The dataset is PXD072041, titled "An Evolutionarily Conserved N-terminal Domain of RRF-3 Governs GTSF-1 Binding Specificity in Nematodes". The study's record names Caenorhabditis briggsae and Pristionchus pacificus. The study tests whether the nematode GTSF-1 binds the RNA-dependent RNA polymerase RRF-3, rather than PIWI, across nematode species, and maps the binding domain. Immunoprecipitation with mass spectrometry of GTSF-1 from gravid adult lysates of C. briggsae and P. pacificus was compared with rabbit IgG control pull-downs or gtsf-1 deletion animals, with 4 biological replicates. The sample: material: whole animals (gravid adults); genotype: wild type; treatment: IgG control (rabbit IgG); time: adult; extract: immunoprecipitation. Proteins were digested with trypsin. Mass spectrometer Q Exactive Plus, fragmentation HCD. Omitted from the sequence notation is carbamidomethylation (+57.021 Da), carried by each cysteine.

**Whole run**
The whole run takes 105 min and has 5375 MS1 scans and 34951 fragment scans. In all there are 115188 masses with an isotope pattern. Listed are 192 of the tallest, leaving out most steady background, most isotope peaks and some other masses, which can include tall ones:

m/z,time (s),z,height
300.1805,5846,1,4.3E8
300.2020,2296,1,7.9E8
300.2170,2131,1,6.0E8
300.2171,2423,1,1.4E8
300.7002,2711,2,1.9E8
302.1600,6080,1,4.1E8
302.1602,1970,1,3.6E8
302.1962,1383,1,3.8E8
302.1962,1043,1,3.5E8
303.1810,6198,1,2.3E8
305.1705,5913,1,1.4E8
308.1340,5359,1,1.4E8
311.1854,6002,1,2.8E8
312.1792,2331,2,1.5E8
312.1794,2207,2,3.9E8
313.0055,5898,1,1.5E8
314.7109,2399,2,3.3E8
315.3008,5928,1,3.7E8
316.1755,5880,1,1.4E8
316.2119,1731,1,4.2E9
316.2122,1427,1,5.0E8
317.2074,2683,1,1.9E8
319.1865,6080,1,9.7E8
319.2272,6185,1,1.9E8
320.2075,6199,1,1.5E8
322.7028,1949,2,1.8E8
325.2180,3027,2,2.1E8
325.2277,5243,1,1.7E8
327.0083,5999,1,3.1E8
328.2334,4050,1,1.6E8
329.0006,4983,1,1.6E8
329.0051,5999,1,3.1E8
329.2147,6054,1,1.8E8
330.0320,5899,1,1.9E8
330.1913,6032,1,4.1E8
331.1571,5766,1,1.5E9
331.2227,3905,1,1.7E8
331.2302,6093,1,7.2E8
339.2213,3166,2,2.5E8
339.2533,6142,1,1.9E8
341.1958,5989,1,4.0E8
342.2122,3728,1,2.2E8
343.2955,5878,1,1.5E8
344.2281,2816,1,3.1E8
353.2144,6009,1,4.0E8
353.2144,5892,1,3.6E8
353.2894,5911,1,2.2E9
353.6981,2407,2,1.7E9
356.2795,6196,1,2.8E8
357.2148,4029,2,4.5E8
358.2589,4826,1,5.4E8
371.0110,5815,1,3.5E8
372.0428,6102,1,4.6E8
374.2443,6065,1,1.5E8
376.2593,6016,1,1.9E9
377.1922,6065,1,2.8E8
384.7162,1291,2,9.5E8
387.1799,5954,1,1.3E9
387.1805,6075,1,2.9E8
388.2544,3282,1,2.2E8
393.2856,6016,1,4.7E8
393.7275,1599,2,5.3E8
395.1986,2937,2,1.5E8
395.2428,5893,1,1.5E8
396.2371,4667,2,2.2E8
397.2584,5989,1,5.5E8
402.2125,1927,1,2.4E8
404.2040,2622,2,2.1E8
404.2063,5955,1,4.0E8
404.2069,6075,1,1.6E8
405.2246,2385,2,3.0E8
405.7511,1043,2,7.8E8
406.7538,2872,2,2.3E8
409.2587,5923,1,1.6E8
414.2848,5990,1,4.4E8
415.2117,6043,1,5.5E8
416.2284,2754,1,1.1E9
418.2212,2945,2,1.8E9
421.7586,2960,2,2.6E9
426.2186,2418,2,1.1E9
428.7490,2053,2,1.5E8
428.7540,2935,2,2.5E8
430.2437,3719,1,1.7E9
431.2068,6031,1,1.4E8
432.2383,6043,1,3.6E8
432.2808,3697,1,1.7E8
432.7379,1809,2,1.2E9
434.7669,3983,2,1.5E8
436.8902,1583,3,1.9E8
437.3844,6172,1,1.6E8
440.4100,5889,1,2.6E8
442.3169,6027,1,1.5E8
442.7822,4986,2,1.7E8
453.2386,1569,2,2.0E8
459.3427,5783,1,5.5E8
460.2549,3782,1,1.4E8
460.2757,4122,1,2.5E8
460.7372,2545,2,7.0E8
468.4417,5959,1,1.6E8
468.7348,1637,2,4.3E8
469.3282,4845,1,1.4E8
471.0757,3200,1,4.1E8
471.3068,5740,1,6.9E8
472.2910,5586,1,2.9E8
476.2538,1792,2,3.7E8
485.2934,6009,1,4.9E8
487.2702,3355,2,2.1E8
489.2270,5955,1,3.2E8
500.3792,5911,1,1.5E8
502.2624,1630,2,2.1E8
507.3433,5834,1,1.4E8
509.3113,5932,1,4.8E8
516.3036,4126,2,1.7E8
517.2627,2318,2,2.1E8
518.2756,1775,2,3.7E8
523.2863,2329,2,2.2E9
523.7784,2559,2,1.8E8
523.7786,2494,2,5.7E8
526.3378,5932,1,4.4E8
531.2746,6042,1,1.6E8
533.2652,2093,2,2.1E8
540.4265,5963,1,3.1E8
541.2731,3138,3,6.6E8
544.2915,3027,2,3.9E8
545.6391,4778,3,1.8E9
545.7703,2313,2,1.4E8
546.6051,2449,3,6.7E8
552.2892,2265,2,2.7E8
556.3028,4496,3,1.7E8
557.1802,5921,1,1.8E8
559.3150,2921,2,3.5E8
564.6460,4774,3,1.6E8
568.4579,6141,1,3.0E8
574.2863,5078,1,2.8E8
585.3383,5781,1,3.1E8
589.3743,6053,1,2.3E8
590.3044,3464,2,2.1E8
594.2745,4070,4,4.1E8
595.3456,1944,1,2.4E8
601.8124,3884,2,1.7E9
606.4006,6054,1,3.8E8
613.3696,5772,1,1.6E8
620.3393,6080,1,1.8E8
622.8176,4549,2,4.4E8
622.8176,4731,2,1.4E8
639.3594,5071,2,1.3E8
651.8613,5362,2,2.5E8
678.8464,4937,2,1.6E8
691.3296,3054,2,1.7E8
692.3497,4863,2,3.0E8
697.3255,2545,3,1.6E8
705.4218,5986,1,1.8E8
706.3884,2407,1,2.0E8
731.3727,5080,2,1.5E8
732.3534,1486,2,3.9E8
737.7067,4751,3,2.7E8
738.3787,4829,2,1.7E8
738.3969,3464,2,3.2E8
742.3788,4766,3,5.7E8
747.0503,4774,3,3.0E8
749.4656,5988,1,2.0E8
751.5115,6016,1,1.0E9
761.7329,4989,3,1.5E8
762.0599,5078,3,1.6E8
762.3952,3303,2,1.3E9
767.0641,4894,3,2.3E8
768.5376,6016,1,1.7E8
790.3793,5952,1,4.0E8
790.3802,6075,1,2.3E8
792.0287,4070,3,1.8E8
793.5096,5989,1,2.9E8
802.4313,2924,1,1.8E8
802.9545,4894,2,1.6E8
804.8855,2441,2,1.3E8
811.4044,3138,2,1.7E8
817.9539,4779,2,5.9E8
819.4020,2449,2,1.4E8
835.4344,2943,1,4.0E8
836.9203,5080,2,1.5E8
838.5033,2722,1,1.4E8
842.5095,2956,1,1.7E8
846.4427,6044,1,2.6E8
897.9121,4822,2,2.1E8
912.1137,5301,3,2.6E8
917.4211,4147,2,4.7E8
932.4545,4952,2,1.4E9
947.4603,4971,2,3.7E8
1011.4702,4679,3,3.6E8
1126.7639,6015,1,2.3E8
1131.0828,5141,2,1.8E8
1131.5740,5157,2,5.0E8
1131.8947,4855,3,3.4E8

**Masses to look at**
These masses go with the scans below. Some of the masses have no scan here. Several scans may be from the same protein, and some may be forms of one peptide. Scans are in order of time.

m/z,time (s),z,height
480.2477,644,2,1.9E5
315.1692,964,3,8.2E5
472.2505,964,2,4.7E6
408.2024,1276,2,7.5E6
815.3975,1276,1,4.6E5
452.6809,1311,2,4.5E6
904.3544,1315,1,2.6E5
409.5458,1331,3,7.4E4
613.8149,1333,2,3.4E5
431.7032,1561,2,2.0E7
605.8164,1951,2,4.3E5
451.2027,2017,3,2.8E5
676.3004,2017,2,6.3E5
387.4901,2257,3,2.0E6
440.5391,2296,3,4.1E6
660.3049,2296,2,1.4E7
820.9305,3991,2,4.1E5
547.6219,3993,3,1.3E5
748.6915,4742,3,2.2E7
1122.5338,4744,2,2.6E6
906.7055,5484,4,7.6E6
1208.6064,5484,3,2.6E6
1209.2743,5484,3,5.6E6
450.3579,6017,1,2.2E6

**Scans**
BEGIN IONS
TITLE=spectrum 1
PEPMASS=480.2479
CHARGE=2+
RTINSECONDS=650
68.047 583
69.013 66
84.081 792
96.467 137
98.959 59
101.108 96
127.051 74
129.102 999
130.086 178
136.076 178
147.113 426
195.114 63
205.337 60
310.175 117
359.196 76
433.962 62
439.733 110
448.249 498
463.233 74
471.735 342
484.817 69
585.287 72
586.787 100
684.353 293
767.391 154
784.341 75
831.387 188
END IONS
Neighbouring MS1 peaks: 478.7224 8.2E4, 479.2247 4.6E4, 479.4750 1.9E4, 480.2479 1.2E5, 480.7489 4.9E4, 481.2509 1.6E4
Matched peaks: y1 (147.113); y2 (310.175); y5 (585.287); y6 (684.353); y7 (831.387); y1-18 (129.102); y1-17 (130.086); y7-64 (767.391); a1 (101.108); precursor-64^2 (448.249); precursor-17^2 (471.735); K-17 immonium (84.081); Y immonium (136.076)
First choice: KM(+15.99)VSSTYK [99%]

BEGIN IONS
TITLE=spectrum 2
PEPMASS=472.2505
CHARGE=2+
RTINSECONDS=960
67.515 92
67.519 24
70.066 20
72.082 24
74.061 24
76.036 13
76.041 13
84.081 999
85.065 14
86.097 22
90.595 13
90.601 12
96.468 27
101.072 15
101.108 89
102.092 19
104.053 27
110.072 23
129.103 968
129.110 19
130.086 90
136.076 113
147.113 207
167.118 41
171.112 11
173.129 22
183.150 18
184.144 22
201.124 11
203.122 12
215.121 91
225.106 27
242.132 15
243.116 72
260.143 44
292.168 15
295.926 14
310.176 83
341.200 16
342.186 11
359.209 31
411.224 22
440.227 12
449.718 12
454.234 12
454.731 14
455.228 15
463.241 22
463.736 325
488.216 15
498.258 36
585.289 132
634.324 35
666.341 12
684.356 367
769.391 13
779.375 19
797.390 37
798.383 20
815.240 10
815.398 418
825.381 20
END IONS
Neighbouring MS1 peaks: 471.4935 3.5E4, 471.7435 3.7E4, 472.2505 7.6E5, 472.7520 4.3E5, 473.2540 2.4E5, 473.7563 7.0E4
Relative to scan 1, this peptide measures about 15.99 Da lighter. Recurring here: that scan's y1, y2, y5 and y6. Moved by the same mass: that scan's y7 to 815.398.
Matched peaks: y1 (147.113); y2 (310.176); y3 (411.224); y4 (498.258); y5 (585.289); y6 (684.356); y7 (815.398); b2 (260.143); b3 (359.209); b6 (634.324); b7 (797.390); y1-18 (129.103); y1-17 (130.086); y2-18 (292.168); y6-18 (666.341); b2-18 (242.132); b2-17 (243.116); b3-18 (341.200); b3-17 (342.186); b7-18 (779.375); a1 (101.108); a7 (769.391); precursor-18^2 (463.241); precursor-17^2 (463.736); V immonium (72.082); T immonium (74.061); K-17 immonium (84.081); M immonium (104.053); Y immonium (136.076)
First choice: KMVSSTYK [99%]

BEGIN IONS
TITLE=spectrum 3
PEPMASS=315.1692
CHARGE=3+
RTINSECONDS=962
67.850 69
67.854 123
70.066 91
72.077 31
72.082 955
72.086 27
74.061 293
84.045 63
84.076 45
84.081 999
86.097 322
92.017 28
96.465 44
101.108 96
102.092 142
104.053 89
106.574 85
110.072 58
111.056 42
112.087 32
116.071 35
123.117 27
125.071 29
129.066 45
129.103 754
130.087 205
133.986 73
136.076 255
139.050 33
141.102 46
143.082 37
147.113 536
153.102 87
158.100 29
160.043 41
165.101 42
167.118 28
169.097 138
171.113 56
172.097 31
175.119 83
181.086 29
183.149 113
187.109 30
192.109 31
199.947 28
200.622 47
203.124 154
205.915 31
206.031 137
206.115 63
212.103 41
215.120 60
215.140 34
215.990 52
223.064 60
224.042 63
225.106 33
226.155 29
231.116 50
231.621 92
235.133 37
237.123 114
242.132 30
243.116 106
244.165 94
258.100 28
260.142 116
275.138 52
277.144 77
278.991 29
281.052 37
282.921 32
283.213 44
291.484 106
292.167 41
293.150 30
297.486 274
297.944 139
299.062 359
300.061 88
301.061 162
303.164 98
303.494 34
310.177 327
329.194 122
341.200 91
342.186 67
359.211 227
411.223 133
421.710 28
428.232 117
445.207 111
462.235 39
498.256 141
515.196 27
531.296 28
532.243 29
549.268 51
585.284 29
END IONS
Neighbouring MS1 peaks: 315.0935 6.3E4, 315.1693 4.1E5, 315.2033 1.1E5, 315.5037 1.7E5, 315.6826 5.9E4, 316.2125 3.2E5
Same neutral mass as scan 2, at another charge and at about the same time. Shared peaks include scan 2's b2, b3, y1, y2, y3, y4 and y5.
Matched peaks: y1 (147.113); y1^2 (74.061); y2 (310.177); y3 (411.223); y3^2 (206.115); y4 (498.256); y5 (585.284); y5^2 (293.150); b2 (260.142); b3 (359.211); y1-18 (129.103); y1-17 (130.087); y2-18 (292.167); b2-18 (242.132); b2-17 (243.116); b3-18 (341.200); b3-17 (342.186); b4-18 (428.232); a1 (101.108); V immonium (72.082); K-17 immonium (84.081); M immonium (104.053); Y immonium (136.076)
First choice: KMVSSTYK [99%]

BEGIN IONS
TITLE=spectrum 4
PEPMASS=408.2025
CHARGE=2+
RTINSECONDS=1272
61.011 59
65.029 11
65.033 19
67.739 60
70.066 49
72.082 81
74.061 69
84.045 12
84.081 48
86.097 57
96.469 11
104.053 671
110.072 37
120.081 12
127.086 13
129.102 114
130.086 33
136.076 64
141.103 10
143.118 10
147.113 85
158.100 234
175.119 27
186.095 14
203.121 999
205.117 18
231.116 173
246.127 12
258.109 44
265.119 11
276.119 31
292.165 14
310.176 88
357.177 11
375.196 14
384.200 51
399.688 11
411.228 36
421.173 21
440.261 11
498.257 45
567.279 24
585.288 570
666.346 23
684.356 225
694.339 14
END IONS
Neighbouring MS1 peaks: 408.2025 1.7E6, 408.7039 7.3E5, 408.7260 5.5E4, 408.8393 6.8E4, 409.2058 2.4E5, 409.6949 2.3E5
Against scan 3, the neutral mass is about 128.10 Da lighter. Shared peaks include scan 3's y1, y2, y3, y4 and y5. Shifted by that mass: that scan's b3 to 231.116 (b2 here).
Matched peaks: y1 (147.113); y2 (310.176); y3 (411.228); y4 (498.257); y5 (585.288); y6 (684.356); b2 (231.116); y1-18 (129.102); y1-17 (130.086); y2-18 (292.165); y5-18 (567.279); y6-18 (666.346); a2 (203.121); precursor-17^2 (399.688); internal-SST-18 (258.109); internal-TY (265.119); internal-SST (276.119); V immonium (72.082); T immonium (74.061); K-17 immonium (84.081); M immonium (104.053); Y immonium (136.076)
First choice: MVSSTYK [99%]

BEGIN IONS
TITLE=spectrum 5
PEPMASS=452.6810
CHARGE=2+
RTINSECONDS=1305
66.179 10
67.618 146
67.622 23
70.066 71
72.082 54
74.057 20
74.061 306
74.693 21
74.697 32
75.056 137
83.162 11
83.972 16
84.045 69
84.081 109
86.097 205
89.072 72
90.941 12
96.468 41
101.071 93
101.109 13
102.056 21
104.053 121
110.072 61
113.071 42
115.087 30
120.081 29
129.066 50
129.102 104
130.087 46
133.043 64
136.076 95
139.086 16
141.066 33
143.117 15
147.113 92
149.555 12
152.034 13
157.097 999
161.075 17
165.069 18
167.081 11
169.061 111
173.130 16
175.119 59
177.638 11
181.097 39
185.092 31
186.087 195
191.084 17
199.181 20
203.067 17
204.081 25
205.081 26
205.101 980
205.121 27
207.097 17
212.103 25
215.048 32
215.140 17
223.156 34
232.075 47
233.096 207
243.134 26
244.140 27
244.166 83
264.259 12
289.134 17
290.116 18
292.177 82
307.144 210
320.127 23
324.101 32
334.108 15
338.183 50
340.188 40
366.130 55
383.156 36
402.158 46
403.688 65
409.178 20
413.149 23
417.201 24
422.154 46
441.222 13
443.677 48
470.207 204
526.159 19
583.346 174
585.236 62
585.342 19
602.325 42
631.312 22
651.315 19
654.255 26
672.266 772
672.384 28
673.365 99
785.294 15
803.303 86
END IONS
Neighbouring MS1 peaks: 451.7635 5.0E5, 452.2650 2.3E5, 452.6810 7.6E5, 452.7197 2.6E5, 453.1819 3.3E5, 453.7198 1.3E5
Matched peaks: y1 (147.113); y2 (307.144); y3 (470.207); y4 (585.236); y5 (672.266); y6 (803.303); y6^2 (402.158); b2 (233.096); b3 (320.127); y1-18 (129.102); y1-17 (130.087); y2-18 (289.134); y2-17 (290.116); y5-18 (654.255); y6-18 (785.294); a1 (74.061); a2 (205.101); precursor-18^2 (443.677); internal-SD (203.067); internal-YC (324.101); internal-MSD (334.108); internal-SDY (366.130); internal-SDYC (526.159); K-17 immonium (84.081); K immonium (101.109); M immonium (104.053); C(cam) immonium (133.043); Y immonium (136.076)
First choice: TMSDYCK [99%]

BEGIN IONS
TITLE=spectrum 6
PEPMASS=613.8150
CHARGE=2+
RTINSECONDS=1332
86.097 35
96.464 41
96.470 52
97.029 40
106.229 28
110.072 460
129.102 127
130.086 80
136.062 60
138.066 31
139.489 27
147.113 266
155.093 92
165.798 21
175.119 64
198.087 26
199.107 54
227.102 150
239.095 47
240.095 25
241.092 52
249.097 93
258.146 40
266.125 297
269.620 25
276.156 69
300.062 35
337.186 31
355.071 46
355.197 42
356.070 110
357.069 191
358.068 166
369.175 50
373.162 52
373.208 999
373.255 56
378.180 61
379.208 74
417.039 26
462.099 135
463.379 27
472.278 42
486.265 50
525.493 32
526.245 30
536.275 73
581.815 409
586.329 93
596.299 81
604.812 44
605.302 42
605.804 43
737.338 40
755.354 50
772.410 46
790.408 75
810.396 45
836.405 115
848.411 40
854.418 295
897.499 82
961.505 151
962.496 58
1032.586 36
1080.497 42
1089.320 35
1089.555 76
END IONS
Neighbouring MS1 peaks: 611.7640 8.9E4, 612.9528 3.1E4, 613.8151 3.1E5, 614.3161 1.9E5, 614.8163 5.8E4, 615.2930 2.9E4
Matched peaks: y1 (147.113); y2 (276.156); y3 (373.208); y4 (472.278); y7 (848.411); y8 (961.505); y9 (1089.555); b2 (266.125); b3 (379.208); b4 (526.245); b6 (755.354); b6^2 (378.180); b7 (854.418); y1-18 (129.102); y1-17 (130.086); y2-18 (258.146); y3-18 (355.197); y8-64 (897.499); y9-18^2 (536.275); b2-17 (249.097); b6-18 (737.338); b6-18^2 (369.175); b7-18 (836.405); precursor-64^2 (581.815); precursor-18^2 (604.812); precursor-17^2 (605.302); internal-PE-28 (199.107); internal-PE (227.102); L/I immonium (86.097); H immonium (110.072); precursor-17^2 13C (605.804)
First choice: HQIM(+15.99)QTVPEK [99%]

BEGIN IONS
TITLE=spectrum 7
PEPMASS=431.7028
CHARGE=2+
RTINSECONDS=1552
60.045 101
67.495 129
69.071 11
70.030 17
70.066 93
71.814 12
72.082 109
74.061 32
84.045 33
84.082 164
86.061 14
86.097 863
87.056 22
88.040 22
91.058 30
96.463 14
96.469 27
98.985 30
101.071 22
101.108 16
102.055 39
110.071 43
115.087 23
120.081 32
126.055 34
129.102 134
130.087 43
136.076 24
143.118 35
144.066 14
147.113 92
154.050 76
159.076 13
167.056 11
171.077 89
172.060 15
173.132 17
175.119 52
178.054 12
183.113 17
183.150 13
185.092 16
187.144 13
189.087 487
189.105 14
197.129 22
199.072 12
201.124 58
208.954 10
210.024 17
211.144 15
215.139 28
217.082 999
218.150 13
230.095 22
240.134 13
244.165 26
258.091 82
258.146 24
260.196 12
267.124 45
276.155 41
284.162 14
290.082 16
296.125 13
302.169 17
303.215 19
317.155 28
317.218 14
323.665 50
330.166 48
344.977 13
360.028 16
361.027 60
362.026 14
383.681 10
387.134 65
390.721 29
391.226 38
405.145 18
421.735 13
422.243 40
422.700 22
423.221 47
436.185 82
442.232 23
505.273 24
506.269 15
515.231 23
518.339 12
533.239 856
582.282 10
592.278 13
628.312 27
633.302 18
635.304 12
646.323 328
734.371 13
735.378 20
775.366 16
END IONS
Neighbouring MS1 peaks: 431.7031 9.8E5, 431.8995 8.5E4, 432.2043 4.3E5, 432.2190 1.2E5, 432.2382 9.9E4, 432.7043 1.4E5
Matched peaks: y1 (147.113); y2 (276.155); y3 (436.185); y4 (533.239); y4^2 (267.124); y5 (646.323); y5^2 (323.665); y6 (775.366); b2 (217.082); b3 (330.166); y1-18 (129.102); y1-17 (130.087); y2-18 (258.146); y4-18 (515.231); y5-18 (628.312); b2-18 (199.072); a1 (60.045); a2 (189.087); a3 (302.169); precursor-18^2 (422.700); internal-IP-28 (183.150); internal-IP (211.144); internal-PC-28 (230.095); internal-PC (258.091); internal-CE (290.082); internal-PCE (387.134); P immonium (70.066); E-18 immonium (84.045); K-17 immonium (84.082); L/I immonium (86.097); K immonium (101.108); E immonium (102.055)
First choice: SEIPCEK [50%]; SELPCEK [50%]
The sequence fits with Ile and with Leu.

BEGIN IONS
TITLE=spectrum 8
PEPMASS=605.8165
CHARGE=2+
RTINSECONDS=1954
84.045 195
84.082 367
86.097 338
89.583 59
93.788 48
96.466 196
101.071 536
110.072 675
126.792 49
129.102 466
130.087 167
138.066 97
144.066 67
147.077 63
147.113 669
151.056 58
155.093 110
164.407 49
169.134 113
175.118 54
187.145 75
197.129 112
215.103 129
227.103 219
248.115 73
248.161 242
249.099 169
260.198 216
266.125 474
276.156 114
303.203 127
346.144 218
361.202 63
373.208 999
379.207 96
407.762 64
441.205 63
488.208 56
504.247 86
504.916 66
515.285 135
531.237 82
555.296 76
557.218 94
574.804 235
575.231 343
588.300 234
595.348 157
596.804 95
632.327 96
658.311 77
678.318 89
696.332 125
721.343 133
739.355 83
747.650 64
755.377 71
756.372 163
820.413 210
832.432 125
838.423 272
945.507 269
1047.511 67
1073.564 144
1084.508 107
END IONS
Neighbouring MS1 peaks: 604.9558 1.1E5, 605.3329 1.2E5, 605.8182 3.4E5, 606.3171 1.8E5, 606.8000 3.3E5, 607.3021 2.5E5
Against scan 6, the neutral mass is about 16.00 Da lighter. Shared peaks include scan 6's b2, b3, y1, y2 and y3. Moved by the same mass: scan 6's b6 to 739.355, b7 to 838.423, y8 to 945.507, y9 to 1073.564.
Matched peaks: y1 (147.113); y2 (276.156); y3 (373.208); y8 (945.507); y9 (1073.564); b2 (266.125); b3 (379.207); b6 (739.355); b7 (838.423); y1-18 (129.102); y1-17 (130.087); b2-18 (248.115); b2-17 (249.099); b3-18 (361.202); b6-18 (721.343); b7-18 (820.413); internal-VP-28 (169.134); internal-VP (197.129); internal-PE (227.103); E-18 immonium (84.045); K-17 immonium (84.082); L/I immonium (86.097); Q immonium (101.071); H immonium (110.072)
First choice: HQIMQTVPEK [99%]

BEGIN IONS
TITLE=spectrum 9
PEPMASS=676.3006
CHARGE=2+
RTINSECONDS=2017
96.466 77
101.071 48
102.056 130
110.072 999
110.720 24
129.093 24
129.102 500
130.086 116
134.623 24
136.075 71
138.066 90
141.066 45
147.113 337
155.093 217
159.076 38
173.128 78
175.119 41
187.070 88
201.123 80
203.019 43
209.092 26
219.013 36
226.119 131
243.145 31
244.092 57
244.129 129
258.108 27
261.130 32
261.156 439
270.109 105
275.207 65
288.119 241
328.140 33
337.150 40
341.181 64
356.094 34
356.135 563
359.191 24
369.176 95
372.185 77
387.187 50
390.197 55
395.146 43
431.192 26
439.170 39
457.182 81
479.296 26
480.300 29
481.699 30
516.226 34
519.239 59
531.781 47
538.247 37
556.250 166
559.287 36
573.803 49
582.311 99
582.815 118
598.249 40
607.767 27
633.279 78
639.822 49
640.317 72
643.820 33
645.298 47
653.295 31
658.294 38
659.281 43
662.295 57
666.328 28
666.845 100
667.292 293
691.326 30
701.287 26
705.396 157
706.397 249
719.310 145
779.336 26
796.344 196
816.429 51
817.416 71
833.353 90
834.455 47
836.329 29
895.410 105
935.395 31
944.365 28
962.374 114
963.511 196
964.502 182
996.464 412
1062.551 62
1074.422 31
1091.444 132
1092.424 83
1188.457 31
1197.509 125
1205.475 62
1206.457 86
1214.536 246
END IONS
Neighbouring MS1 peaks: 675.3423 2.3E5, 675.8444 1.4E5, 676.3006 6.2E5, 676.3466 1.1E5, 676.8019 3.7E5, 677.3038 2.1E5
Matched peaks: y1 (147.113); y2 (261.156); y3 (390.197); y4 (519.239); y5 (633.279); y6 (796.344); y7 (895.410); y8 (996.464); y9 (1214.536); y9^2 (607.767); b2 (356.135); b3 (457.182); b4 (556.250); b5 (719.310); b6 (833.353); b7^2 (481.699); b8 (1091.444); b9 (1205.475); y1-18 (129.102); y1-17 (130.086); y2-18 (243.145); y2-17 (244.129); y3-18 (372.185); y9-17 (1197.509); b3-18 (439.170); b4-18 (538.247); b8-17 (1074.422); b9-17 (1188.457); a2 (328.140); precursor-18^2 (667.292); internal-TV-28 (173.128); internal-TV (201.123); internal-NE (244.092); E immonium (102.056); H immonium (110.072); Y immonium (136.075)
First choice: HW(+31.99)TVYNEENK [90%]

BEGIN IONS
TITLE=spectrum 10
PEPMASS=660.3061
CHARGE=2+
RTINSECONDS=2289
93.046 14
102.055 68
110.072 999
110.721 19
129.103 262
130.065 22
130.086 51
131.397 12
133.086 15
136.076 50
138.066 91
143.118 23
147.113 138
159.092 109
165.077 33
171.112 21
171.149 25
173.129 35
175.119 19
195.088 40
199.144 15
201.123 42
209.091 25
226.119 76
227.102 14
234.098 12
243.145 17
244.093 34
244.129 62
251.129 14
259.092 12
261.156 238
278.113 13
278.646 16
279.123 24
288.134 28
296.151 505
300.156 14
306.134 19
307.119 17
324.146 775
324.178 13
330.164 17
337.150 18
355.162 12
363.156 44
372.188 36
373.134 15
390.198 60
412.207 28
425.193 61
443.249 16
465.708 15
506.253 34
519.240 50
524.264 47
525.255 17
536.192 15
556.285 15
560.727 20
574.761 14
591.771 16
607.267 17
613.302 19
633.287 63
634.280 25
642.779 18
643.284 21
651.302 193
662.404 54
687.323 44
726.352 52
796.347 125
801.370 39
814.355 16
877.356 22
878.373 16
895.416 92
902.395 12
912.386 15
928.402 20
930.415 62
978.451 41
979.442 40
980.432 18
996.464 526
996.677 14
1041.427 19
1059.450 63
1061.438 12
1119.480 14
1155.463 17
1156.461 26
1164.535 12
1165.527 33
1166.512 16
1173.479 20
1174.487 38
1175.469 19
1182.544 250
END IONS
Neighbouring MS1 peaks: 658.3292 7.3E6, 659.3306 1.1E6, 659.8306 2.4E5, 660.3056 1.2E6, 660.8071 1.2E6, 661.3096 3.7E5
Relative to scan 9, this peptide measures about 31.99 Da lighter. The peaks in common include scan 9's y1, y2, y3, y4, y5, y6, y7 and y8. Moved by the same mass: scan 9's b2 to 324.146, b3 to 425.193, b4 to 524.264, b5 to 687.323, b6 to 801.370.
Matched peaks: y1 (147.113); y2 (261.156); y3 (390.198); y4 (519.240); y5 (633.287); y6 (796.347); y7 (895.416); y8 (996.464); y9 (1182.544); y9^2 (591.771); b2 (324.146); b3 (425.193); b4 (524.264); b5 (687.323); b6 (801.370); b7 (930.415); b7^2 (465.708); b8 (1059.450); y1-18 (129.103); y1-17 (130.086); y2-18 (243.145); y2-17 (244.129); y3-18 (372.188); y8-18 (978.451); y8-17 (979.442); y9-18 (1164.535); y9-17 (1165.527); b2-18 (306.134); b4-18 (506.253); b9-17 (1156.461); a2 (296.151); precursor-18^2 (651.302); internal-TV-28 (173.129); internal-TV (201.123); internal-NE (244.093); internal-EE (259.092); internal-YN (278.113); internal-WT (288.134); internal-NEE (373.134); E immonium (102.055); H immonium (110.072); Y immonium (136.076); W immonium (159.092)
First choice: HWTVYNEENK [99%]

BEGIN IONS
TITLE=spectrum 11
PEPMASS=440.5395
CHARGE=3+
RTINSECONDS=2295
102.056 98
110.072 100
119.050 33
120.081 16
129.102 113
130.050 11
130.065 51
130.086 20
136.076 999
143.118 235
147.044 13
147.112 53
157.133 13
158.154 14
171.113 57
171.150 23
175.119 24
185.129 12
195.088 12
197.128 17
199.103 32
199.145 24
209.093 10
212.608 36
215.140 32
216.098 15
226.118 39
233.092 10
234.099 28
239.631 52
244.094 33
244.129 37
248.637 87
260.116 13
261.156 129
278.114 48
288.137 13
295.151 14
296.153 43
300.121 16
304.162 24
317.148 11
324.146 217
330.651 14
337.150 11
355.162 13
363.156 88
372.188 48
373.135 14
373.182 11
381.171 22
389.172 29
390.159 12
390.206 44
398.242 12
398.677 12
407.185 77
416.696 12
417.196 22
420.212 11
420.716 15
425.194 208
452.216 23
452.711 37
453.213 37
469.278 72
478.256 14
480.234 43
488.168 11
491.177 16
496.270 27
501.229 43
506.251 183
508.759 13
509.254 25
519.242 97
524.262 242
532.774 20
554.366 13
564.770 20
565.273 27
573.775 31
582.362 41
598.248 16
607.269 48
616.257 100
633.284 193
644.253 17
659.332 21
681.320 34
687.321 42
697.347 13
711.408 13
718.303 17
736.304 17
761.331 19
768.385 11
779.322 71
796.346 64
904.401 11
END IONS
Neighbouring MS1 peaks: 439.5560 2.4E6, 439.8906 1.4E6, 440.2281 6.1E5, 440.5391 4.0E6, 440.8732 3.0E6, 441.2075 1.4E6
The same neutral mass as scan 10, at another charge and at about the same time. The peaks in common include scan 10's b3, b4, b5, y1, y2, y4, y5 and y6.
Matched peaks: y1 (147.112); y2 (261.156); y4 (519.242); y5 (633.284); y5^2 (317.148); y6 (796.346); y6^2 (398.677); b2 (324.146); b3 (425.194); b4 (524.262); b5 (687.321); y1-18 (129.102); y1-17 (130.086); y2-17 (244.129); y3-18 (372.188); y4-18 (501.229); y5-17 (616.257); y6-17 (779.322); b3-18 (407.185); b4-18 (506.251); a2 (296.153); a4 (496.270); a5 (659.332); internal-NE-28 (216.098); internal-NE (244.094); internal-YN (278.114); internal-WT (288.137); internal-NEE (373.135); E immonium (102.056); H immonium (110.072); Y immonium (136.076)
First choice: HWTVYNEENK [99%]

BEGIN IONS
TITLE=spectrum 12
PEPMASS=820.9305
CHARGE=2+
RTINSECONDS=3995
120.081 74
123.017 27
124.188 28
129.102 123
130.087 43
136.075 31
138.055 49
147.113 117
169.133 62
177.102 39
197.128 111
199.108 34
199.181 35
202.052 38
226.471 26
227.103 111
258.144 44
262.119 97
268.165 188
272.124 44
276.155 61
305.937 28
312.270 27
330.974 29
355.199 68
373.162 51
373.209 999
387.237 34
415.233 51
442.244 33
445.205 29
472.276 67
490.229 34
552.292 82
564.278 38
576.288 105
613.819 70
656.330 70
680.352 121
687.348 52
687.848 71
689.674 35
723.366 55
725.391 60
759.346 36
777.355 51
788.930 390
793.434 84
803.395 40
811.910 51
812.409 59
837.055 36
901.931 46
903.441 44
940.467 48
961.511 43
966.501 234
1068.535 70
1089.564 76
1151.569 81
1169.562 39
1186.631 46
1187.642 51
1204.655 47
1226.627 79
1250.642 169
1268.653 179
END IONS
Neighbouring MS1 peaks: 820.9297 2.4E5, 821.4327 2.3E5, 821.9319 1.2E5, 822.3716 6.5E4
Against scan 6, the neutral mass is about 414.23 Da heavier. Shared peaks include that scan's y1, y2, y3, y4, y8 and y9. Moved by the same mass: scan 6's b2 to 680.352 (b6 here), b3 to 793.434 (b7 here), b4 to 940.467 (b8 here), b6 to 1169.562 (b10 here), b7 to 1268.653 (b11 here).
Matched peaks: y1 (147.113); y2 (276.155); y3 (373.209); y4 (472.276); y8 (961.511); y9 (1089.564); y10 (1226.627); y10^2 (613.819); y11^2 (687.348); b2 (197.128); b3 (268.165); b4 (415.233); b5 (552.292); b6 (680.352); b7 (793.434); b8 (940.467); b9 (1068.535); b10 (1169.562); b11 (1268.653); y1-18 (129.102); y1-17 (130.087); y2-18 (258.144); y3-18 (355.199); b10-18 (1151.569); b10-18^2 (576.288); b11-64 (1204.655); b11-18 (1250.642); a2 (169.133); a4 (387.237); precursor-64^2 (788.930); precursor-18^2 (811.910); precursor-17^2 (812.409); internal-PE-28 (199.108); internal-PE (227.103); F immonium (120.081); y11^2 13C (687.848)
First choice: (+26.02)-VAAFHQIM(+15.99)QTVPEK [85%]

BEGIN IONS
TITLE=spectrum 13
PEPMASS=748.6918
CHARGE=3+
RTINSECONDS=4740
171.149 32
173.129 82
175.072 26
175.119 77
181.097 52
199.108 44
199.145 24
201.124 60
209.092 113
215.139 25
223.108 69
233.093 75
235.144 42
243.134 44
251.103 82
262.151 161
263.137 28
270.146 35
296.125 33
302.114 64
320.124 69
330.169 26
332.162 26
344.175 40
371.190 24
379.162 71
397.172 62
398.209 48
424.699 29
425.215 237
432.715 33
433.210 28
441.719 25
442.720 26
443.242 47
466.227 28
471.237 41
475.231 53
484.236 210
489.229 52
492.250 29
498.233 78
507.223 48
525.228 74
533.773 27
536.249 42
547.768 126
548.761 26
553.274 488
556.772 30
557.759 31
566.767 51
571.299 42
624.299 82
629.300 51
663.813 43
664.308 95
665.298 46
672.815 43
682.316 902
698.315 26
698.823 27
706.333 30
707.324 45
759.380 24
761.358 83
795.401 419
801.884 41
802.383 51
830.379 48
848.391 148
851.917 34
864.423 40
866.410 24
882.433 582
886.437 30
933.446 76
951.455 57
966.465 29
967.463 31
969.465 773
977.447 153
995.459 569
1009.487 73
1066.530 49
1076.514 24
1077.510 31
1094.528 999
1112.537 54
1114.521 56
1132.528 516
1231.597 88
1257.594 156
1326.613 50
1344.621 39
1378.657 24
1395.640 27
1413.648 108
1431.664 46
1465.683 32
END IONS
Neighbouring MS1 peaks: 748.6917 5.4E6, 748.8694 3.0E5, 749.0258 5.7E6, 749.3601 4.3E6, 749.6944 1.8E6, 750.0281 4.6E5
Matched peaks: y1 (175.119); y2 (262.151); y3 (425.215); y4 (553.274); y5 (682.316); y6 (795.401); y6^2 (398.209); y7 (882.433); y7^2 (441.719); y8 (969.465); y9 (1132.528); y9^2 (566.767); y10 (1231.597); y11 (1378.657); y13^2 (801.884); y17^2 (1009.487); b8 (866.410); b10 (1112.537); b10^2 (556.772); y4-17 (536.249); y5-18 (664.308); y7-18 (864.423); y7-18^2 (432.715); y7-17^2 (433.210); y8-18 (951.455); y9-18 (1114.521); y9-18^2 (557.759); b2-18 (209.092); b3-18 (296.125); b4-18 (397.172); b5-18 (525.228); b6-18 (624.299); b7-18 (761.358); b8-18 (848.391); b8-18^2 (424.699); b9-18 (995.459); b9-18^2 (498.233); b10-18 (1094.528); b10-18^2 (547.768); b11-18 (1257.594); b11-18^2 (629.300); b12-18 (1344.621); b12-18^2 (672.815); b13-18 (1431.664); a2 (199.108); internal-SL-28 (173.129); internal-SS (175.072); internal-SL (201.124); internal-LE-28 (215.139); internal-YS-28 (223.108); internal-YS-18 (233.093); internal-LE (243.134); internal-YS (251.103); internal-SLE (330.169); internal-LEQ (371.190); internal-QYS (379.162); internal-VHSF (471.237); y13^2 13C (802.383)
First choice: EPSTQVHSFVYSSLEQYSR [99%]

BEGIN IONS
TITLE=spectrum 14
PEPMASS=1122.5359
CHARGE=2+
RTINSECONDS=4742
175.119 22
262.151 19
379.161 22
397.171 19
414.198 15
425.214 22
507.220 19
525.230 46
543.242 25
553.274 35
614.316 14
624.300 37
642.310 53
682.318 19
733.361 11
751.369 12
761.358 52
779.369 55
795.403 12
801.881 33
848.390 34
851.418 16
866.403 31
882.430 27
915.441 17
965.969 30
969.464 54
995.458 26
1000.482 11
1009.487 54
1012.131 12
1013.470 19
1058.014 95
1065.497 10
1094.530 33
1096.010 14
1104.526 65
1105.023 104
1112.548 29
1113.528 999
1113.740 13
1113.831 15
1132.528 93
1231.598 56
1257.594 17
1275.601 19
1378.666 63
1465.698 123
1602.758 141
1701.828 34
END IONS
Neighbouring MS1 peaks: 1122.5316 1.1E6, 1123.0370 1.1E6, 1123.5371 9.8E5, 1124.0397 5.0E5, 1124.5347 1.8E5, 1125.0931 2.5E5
Same neutral mass as scan 13, in a different charge state and at about the same time. Shared peaks include scan 13's y6, y7, y8, y9, y10, y11, y13^2 and y17^2.
Matched peaks: y1 (175.119); y2 (262.151); y3 (425.214); y4 (553.274); y5 (682.318); y6 (795.403); y7 (882.430); y8 (969.464); y9 (1132.528); y10 (1231.598); y11 (1378.666); y12 (1465.698); y13 (1602.758); y13^2 (801.881); y14 (1701.828); y14^2 (851.418); y15^2 (915.441); y16^2 (965.969); y17^2 (1009.487); y18^2 (1058.014); b5 (543.242); b6 (642.310); b7 (779.369); b8 (866.403); b9 (1013.470); b10 (1112.548); b11 (1275.601); y17-18^2 (1000.482); b4-18 (397.171); b5-18 (525.230); b6-18 (624.300); b7-18 (761.358); b8-18 (848.390); b9-18 (995.458); b10-18 (1094.530); b11-18 (1257.594); a6 (614.316); a7 (751.369); precursor-18^2 (1113.528); internal-QYS (379.161); internal-PSTQ (414.198)
First choice: EPSTQVHSFVYSSLEQYSR [99%]

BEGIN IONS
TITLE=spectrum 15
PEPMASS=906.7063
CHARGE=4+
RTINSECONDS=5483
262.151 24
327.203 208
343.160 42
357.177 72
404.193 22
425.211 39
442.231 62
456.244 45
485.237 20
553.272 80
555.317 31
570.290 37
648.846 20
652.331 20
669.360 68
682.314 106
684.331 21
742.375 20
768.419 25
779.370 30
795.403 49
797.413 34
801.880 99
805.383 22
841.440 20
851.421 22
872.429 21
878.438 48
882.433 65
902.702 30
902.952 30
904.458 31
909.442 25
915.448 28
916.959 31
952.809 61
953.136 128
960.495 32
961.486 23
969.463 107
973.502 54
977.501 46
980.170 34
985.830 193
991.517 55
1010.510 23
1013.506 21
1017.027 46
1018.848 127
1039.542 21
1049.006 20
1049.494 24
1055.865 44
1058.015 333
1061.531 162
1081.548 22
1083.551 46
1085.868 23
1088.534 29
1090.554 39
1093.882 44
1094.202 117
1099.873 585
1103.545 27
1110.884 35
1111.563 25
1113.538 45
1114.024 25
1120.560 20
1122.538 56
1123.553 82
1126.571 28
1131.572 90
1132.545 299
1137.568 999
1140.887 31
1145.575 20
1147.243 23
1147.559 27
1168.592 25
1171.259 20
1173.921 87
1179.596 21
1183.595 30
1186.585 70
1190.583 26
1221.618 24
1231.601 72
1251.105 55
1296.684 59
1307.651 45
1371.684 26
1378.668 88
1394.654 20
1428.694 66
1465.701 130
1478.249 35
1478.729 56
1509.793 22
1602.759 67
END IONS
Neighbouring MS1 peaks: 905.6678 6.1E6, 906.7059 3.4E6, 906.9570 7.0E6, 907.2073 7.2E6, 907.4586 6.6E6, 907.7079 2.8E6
Relative to scan 14, this peptide measures about 1379.74 Da heavier. The peaks in common include scan 14's y10, y11, y12, y13, y13^2, y14^2, y15^2 and y18^2.
Matched peaks: y2 (262.151); y3 (425.211); y4 (553.272); y5 (682.314); y6 (795.403); y7 (882.433); y8 (969.463); y8^2 (485.237); y10 (1231.601); y11 (1378.668); y12 (1465.701); y13 (1602.759); y13^2 (801.880); y14^2 (851.421); y15^2 (915.448); y18^2 (1058.015); y19^2 (1122.538); y20^2 (1186.585); y21^2 (1251.105); y22^2 (1307.651); y24^2 (1428.694); y24^3 (952.809); y25^2 (1478.249); y25^3 (985.830); y26^3 (1018.848); y27^3 (1061.531); y28^3 (1099.873); y29^3 (1137.568); b3 (327.203); b4 (442.231); b5 (570.290); b6 (669.360); b7 (768.419); b13 (1509.793); b24^2 (1371.684); y18-18^2 (1049.006); y18-17^2 (1049.494); y19-18^2 (1113.538); y19-17^2 (1114.024); b6-17 (652.331); internal-DQV (343.160); internal-IDQ (357.177); internal-VIDQ (456.244); y24^3 13C (953.136)
First choice: NVIDQVVNQLEKEPSTQVHSFVYSSLEQYSR [99%]

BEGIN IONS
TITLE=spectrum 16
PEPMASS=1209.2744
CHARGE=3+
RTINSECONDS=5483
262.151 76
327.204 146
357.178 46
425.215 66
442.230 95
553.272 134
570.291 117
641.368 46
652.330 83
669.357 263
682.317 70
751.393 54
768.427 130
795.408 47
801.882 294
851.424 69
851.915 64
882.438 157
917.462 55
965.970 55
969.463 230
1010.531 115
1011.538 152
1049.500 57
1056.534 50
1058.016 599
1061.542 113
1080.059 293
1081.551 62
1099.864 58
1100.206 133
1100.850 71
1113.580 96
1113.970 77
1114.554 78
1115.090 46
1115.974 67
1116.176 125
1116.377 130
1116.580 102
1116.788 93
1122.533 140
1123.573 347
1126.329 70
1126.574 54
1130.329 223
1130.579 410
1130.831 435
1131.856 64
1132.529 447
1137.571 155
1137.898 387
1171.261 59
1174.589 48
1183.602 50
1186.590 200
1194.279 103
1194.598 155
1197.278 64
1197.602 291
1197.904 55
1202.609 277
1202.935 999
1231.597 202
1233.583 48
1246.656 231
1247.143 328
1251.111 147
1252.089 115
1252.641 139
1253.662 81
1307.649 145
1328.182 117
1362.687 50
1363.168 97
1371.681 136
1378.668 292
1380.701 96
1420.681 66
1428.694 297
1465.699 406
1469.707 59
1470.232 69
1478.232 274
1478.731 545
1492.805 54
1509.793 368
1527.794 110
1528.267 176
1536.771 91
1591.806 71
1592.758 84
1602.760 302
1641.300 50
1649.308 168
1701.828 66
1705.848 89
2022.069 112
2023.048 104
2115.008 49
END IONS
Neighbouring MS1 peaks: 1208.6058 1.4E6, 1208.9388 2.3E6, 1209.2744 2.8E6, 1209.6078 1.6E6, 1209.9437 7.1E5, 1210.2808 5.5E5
Matched peaks: y2 (262.151); y3 (425.215); y4 (553.272); y5 (682.317); y6 (795.408); y7 (882.438); y8 (969.463); y9 (1132.529); y10 (1231.597); y11 (1378.668); y12 (1465.699); y13 (1602.760); y13^2 (801.882); y14 (1701.828); y14^2 (851.424); y16^2 (965.970); y18 (2115.008); y18^2 (1058.016); y19^2 (1122.533); y20^2 (1186.590); y21^2 (1251.111); y22^2 (1307.649); y24^2 (1428.694); y25^2 (1478.232); y27^2 (1591.806); y28^2 (1649.308); y29^2 (1705.848); y29^3 (1137.571); b3 (327.204); b4 (442.230); b5 (570.291); b6 (669.357); b7 (768.427); b9 (1010.531); b11 (1252.641); b13 (1509.793); b18 (2022.069); b18^2 (1011.538); b19^2 (1080.059); b20^2 (1123.573); b22^2 (1246.656); b23^2 (1328.182); b24^2 (1371.681); y18-17^2 (1049.500); y25-17^2 (1469.707); b6-17 (652.330); b7-17 (751.393); b24-18^2 (1362.687); b24-17^2 (1363.168); precursor-18^3 (1202.609); precursor-17^3 (1202.935); internal-IDQ (357.178); y29^3 13C (1137.898); y25^2 13C (1478.731)
First choice: NVIDQVVNQLEKEPSTQVHSFVYSSLEQYSR with an M+2 precursor [99%]

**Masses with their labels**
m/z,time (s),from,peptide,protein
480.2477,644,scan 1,KM(+15.99)VSSTYK,Vit-6 (A0A2A6BXK3)
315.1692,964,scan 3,KMVSSTYK,Vit-6 (A0A2A6BXK3)
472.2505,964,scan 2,KMVSSTYK,Vit-6 (A0A2A6BXK3)
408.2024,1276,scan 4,MVSSTYK,Vit-6 (A0A2A6BXK3)
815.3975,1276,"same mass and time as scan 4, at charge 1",MVSSTYK,Vit-6 (A0A2A6BXK3)
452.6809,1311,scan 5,TMSDYCK,Vit-6 (A0A2A6BXK3)
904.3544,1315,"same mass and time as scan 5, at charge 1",TMSDYCK,Vit-6 (A0A2A6BXK3)
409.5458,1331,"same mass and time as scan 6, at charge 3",HQIM(+15.99)QTVPEK,Vit-6 (A0A2A6BXK3)
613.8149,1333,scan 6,HQIM(+15.99)QTVPEK,Vit-6 (A0A2A6BXK3)
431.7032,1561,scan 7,SEIPCEK (I or L uncertain),Vit-6 (A0A2A6BXK3)
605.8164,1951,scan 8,HQIMQTVPEK,Vit-6 (A0A2A6BXK3)
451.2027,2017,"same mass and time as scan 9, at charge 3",HW(+31.99)TVYNEENK,Vit-6 (A0A2A6BXK3)
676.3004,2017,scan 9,HW(+31.99)TVYNEENK,Vit-6 (A0A2A6BXK3)
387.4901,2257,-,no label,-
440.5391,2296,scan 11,HWTVYNEENK,Vit-6 (A0A2A6BXK3)
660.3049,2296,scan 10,HWTVYNEENK,Vit-6 (A0A2A6BXK3)
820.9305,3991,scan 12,(+26.02)-VAAFHQIM(+15.99)QTVPEK,Vit-6 (A0A2A6BXK3)
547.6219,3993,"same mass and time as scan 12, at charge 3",(+26.02)-VAAFHQIM(+15.99)QTVPEK,Vit-6 (A0A2A6BXK3)
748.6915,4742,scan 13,EPSTQVHSFVYSSLEQYSR,Vit-6 (A0A2A6BXK3)
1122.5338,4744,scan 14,EPSTQVHSFVYSSLEQYSR,Vit-6 (A0A2A6BXK3)
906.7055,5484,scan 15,NVIDQVVNQLEKEPSTQVHSFVYSSLEQYSR,Vit-6 (A0A2A6BXK3)
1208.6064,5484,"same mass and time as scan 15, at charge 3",NVIDQVVNQLEKEPSTQVHSFVYSSLEQYSR,Vit-6 (A0A2A6BXK3)
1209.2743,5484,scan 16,NVIDQVVNQLEKEPSTQVHSFVYSSLEQYSR with an M+2 precursor,Vit-6 (A0A2A6BXK3)
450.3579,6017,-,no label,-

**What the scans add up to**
- Scans 1, 2, 3, 4, 5, 6, 7, 8, 9, 10, 11, 12, 13, 14, 15 and 16: 9 peptides of Vit-6 (WBGene00278499, A0A2A6BXK3, Pristionchus pacificus). These scans cover residues 633-691 and 703-720 of its 1720 residues.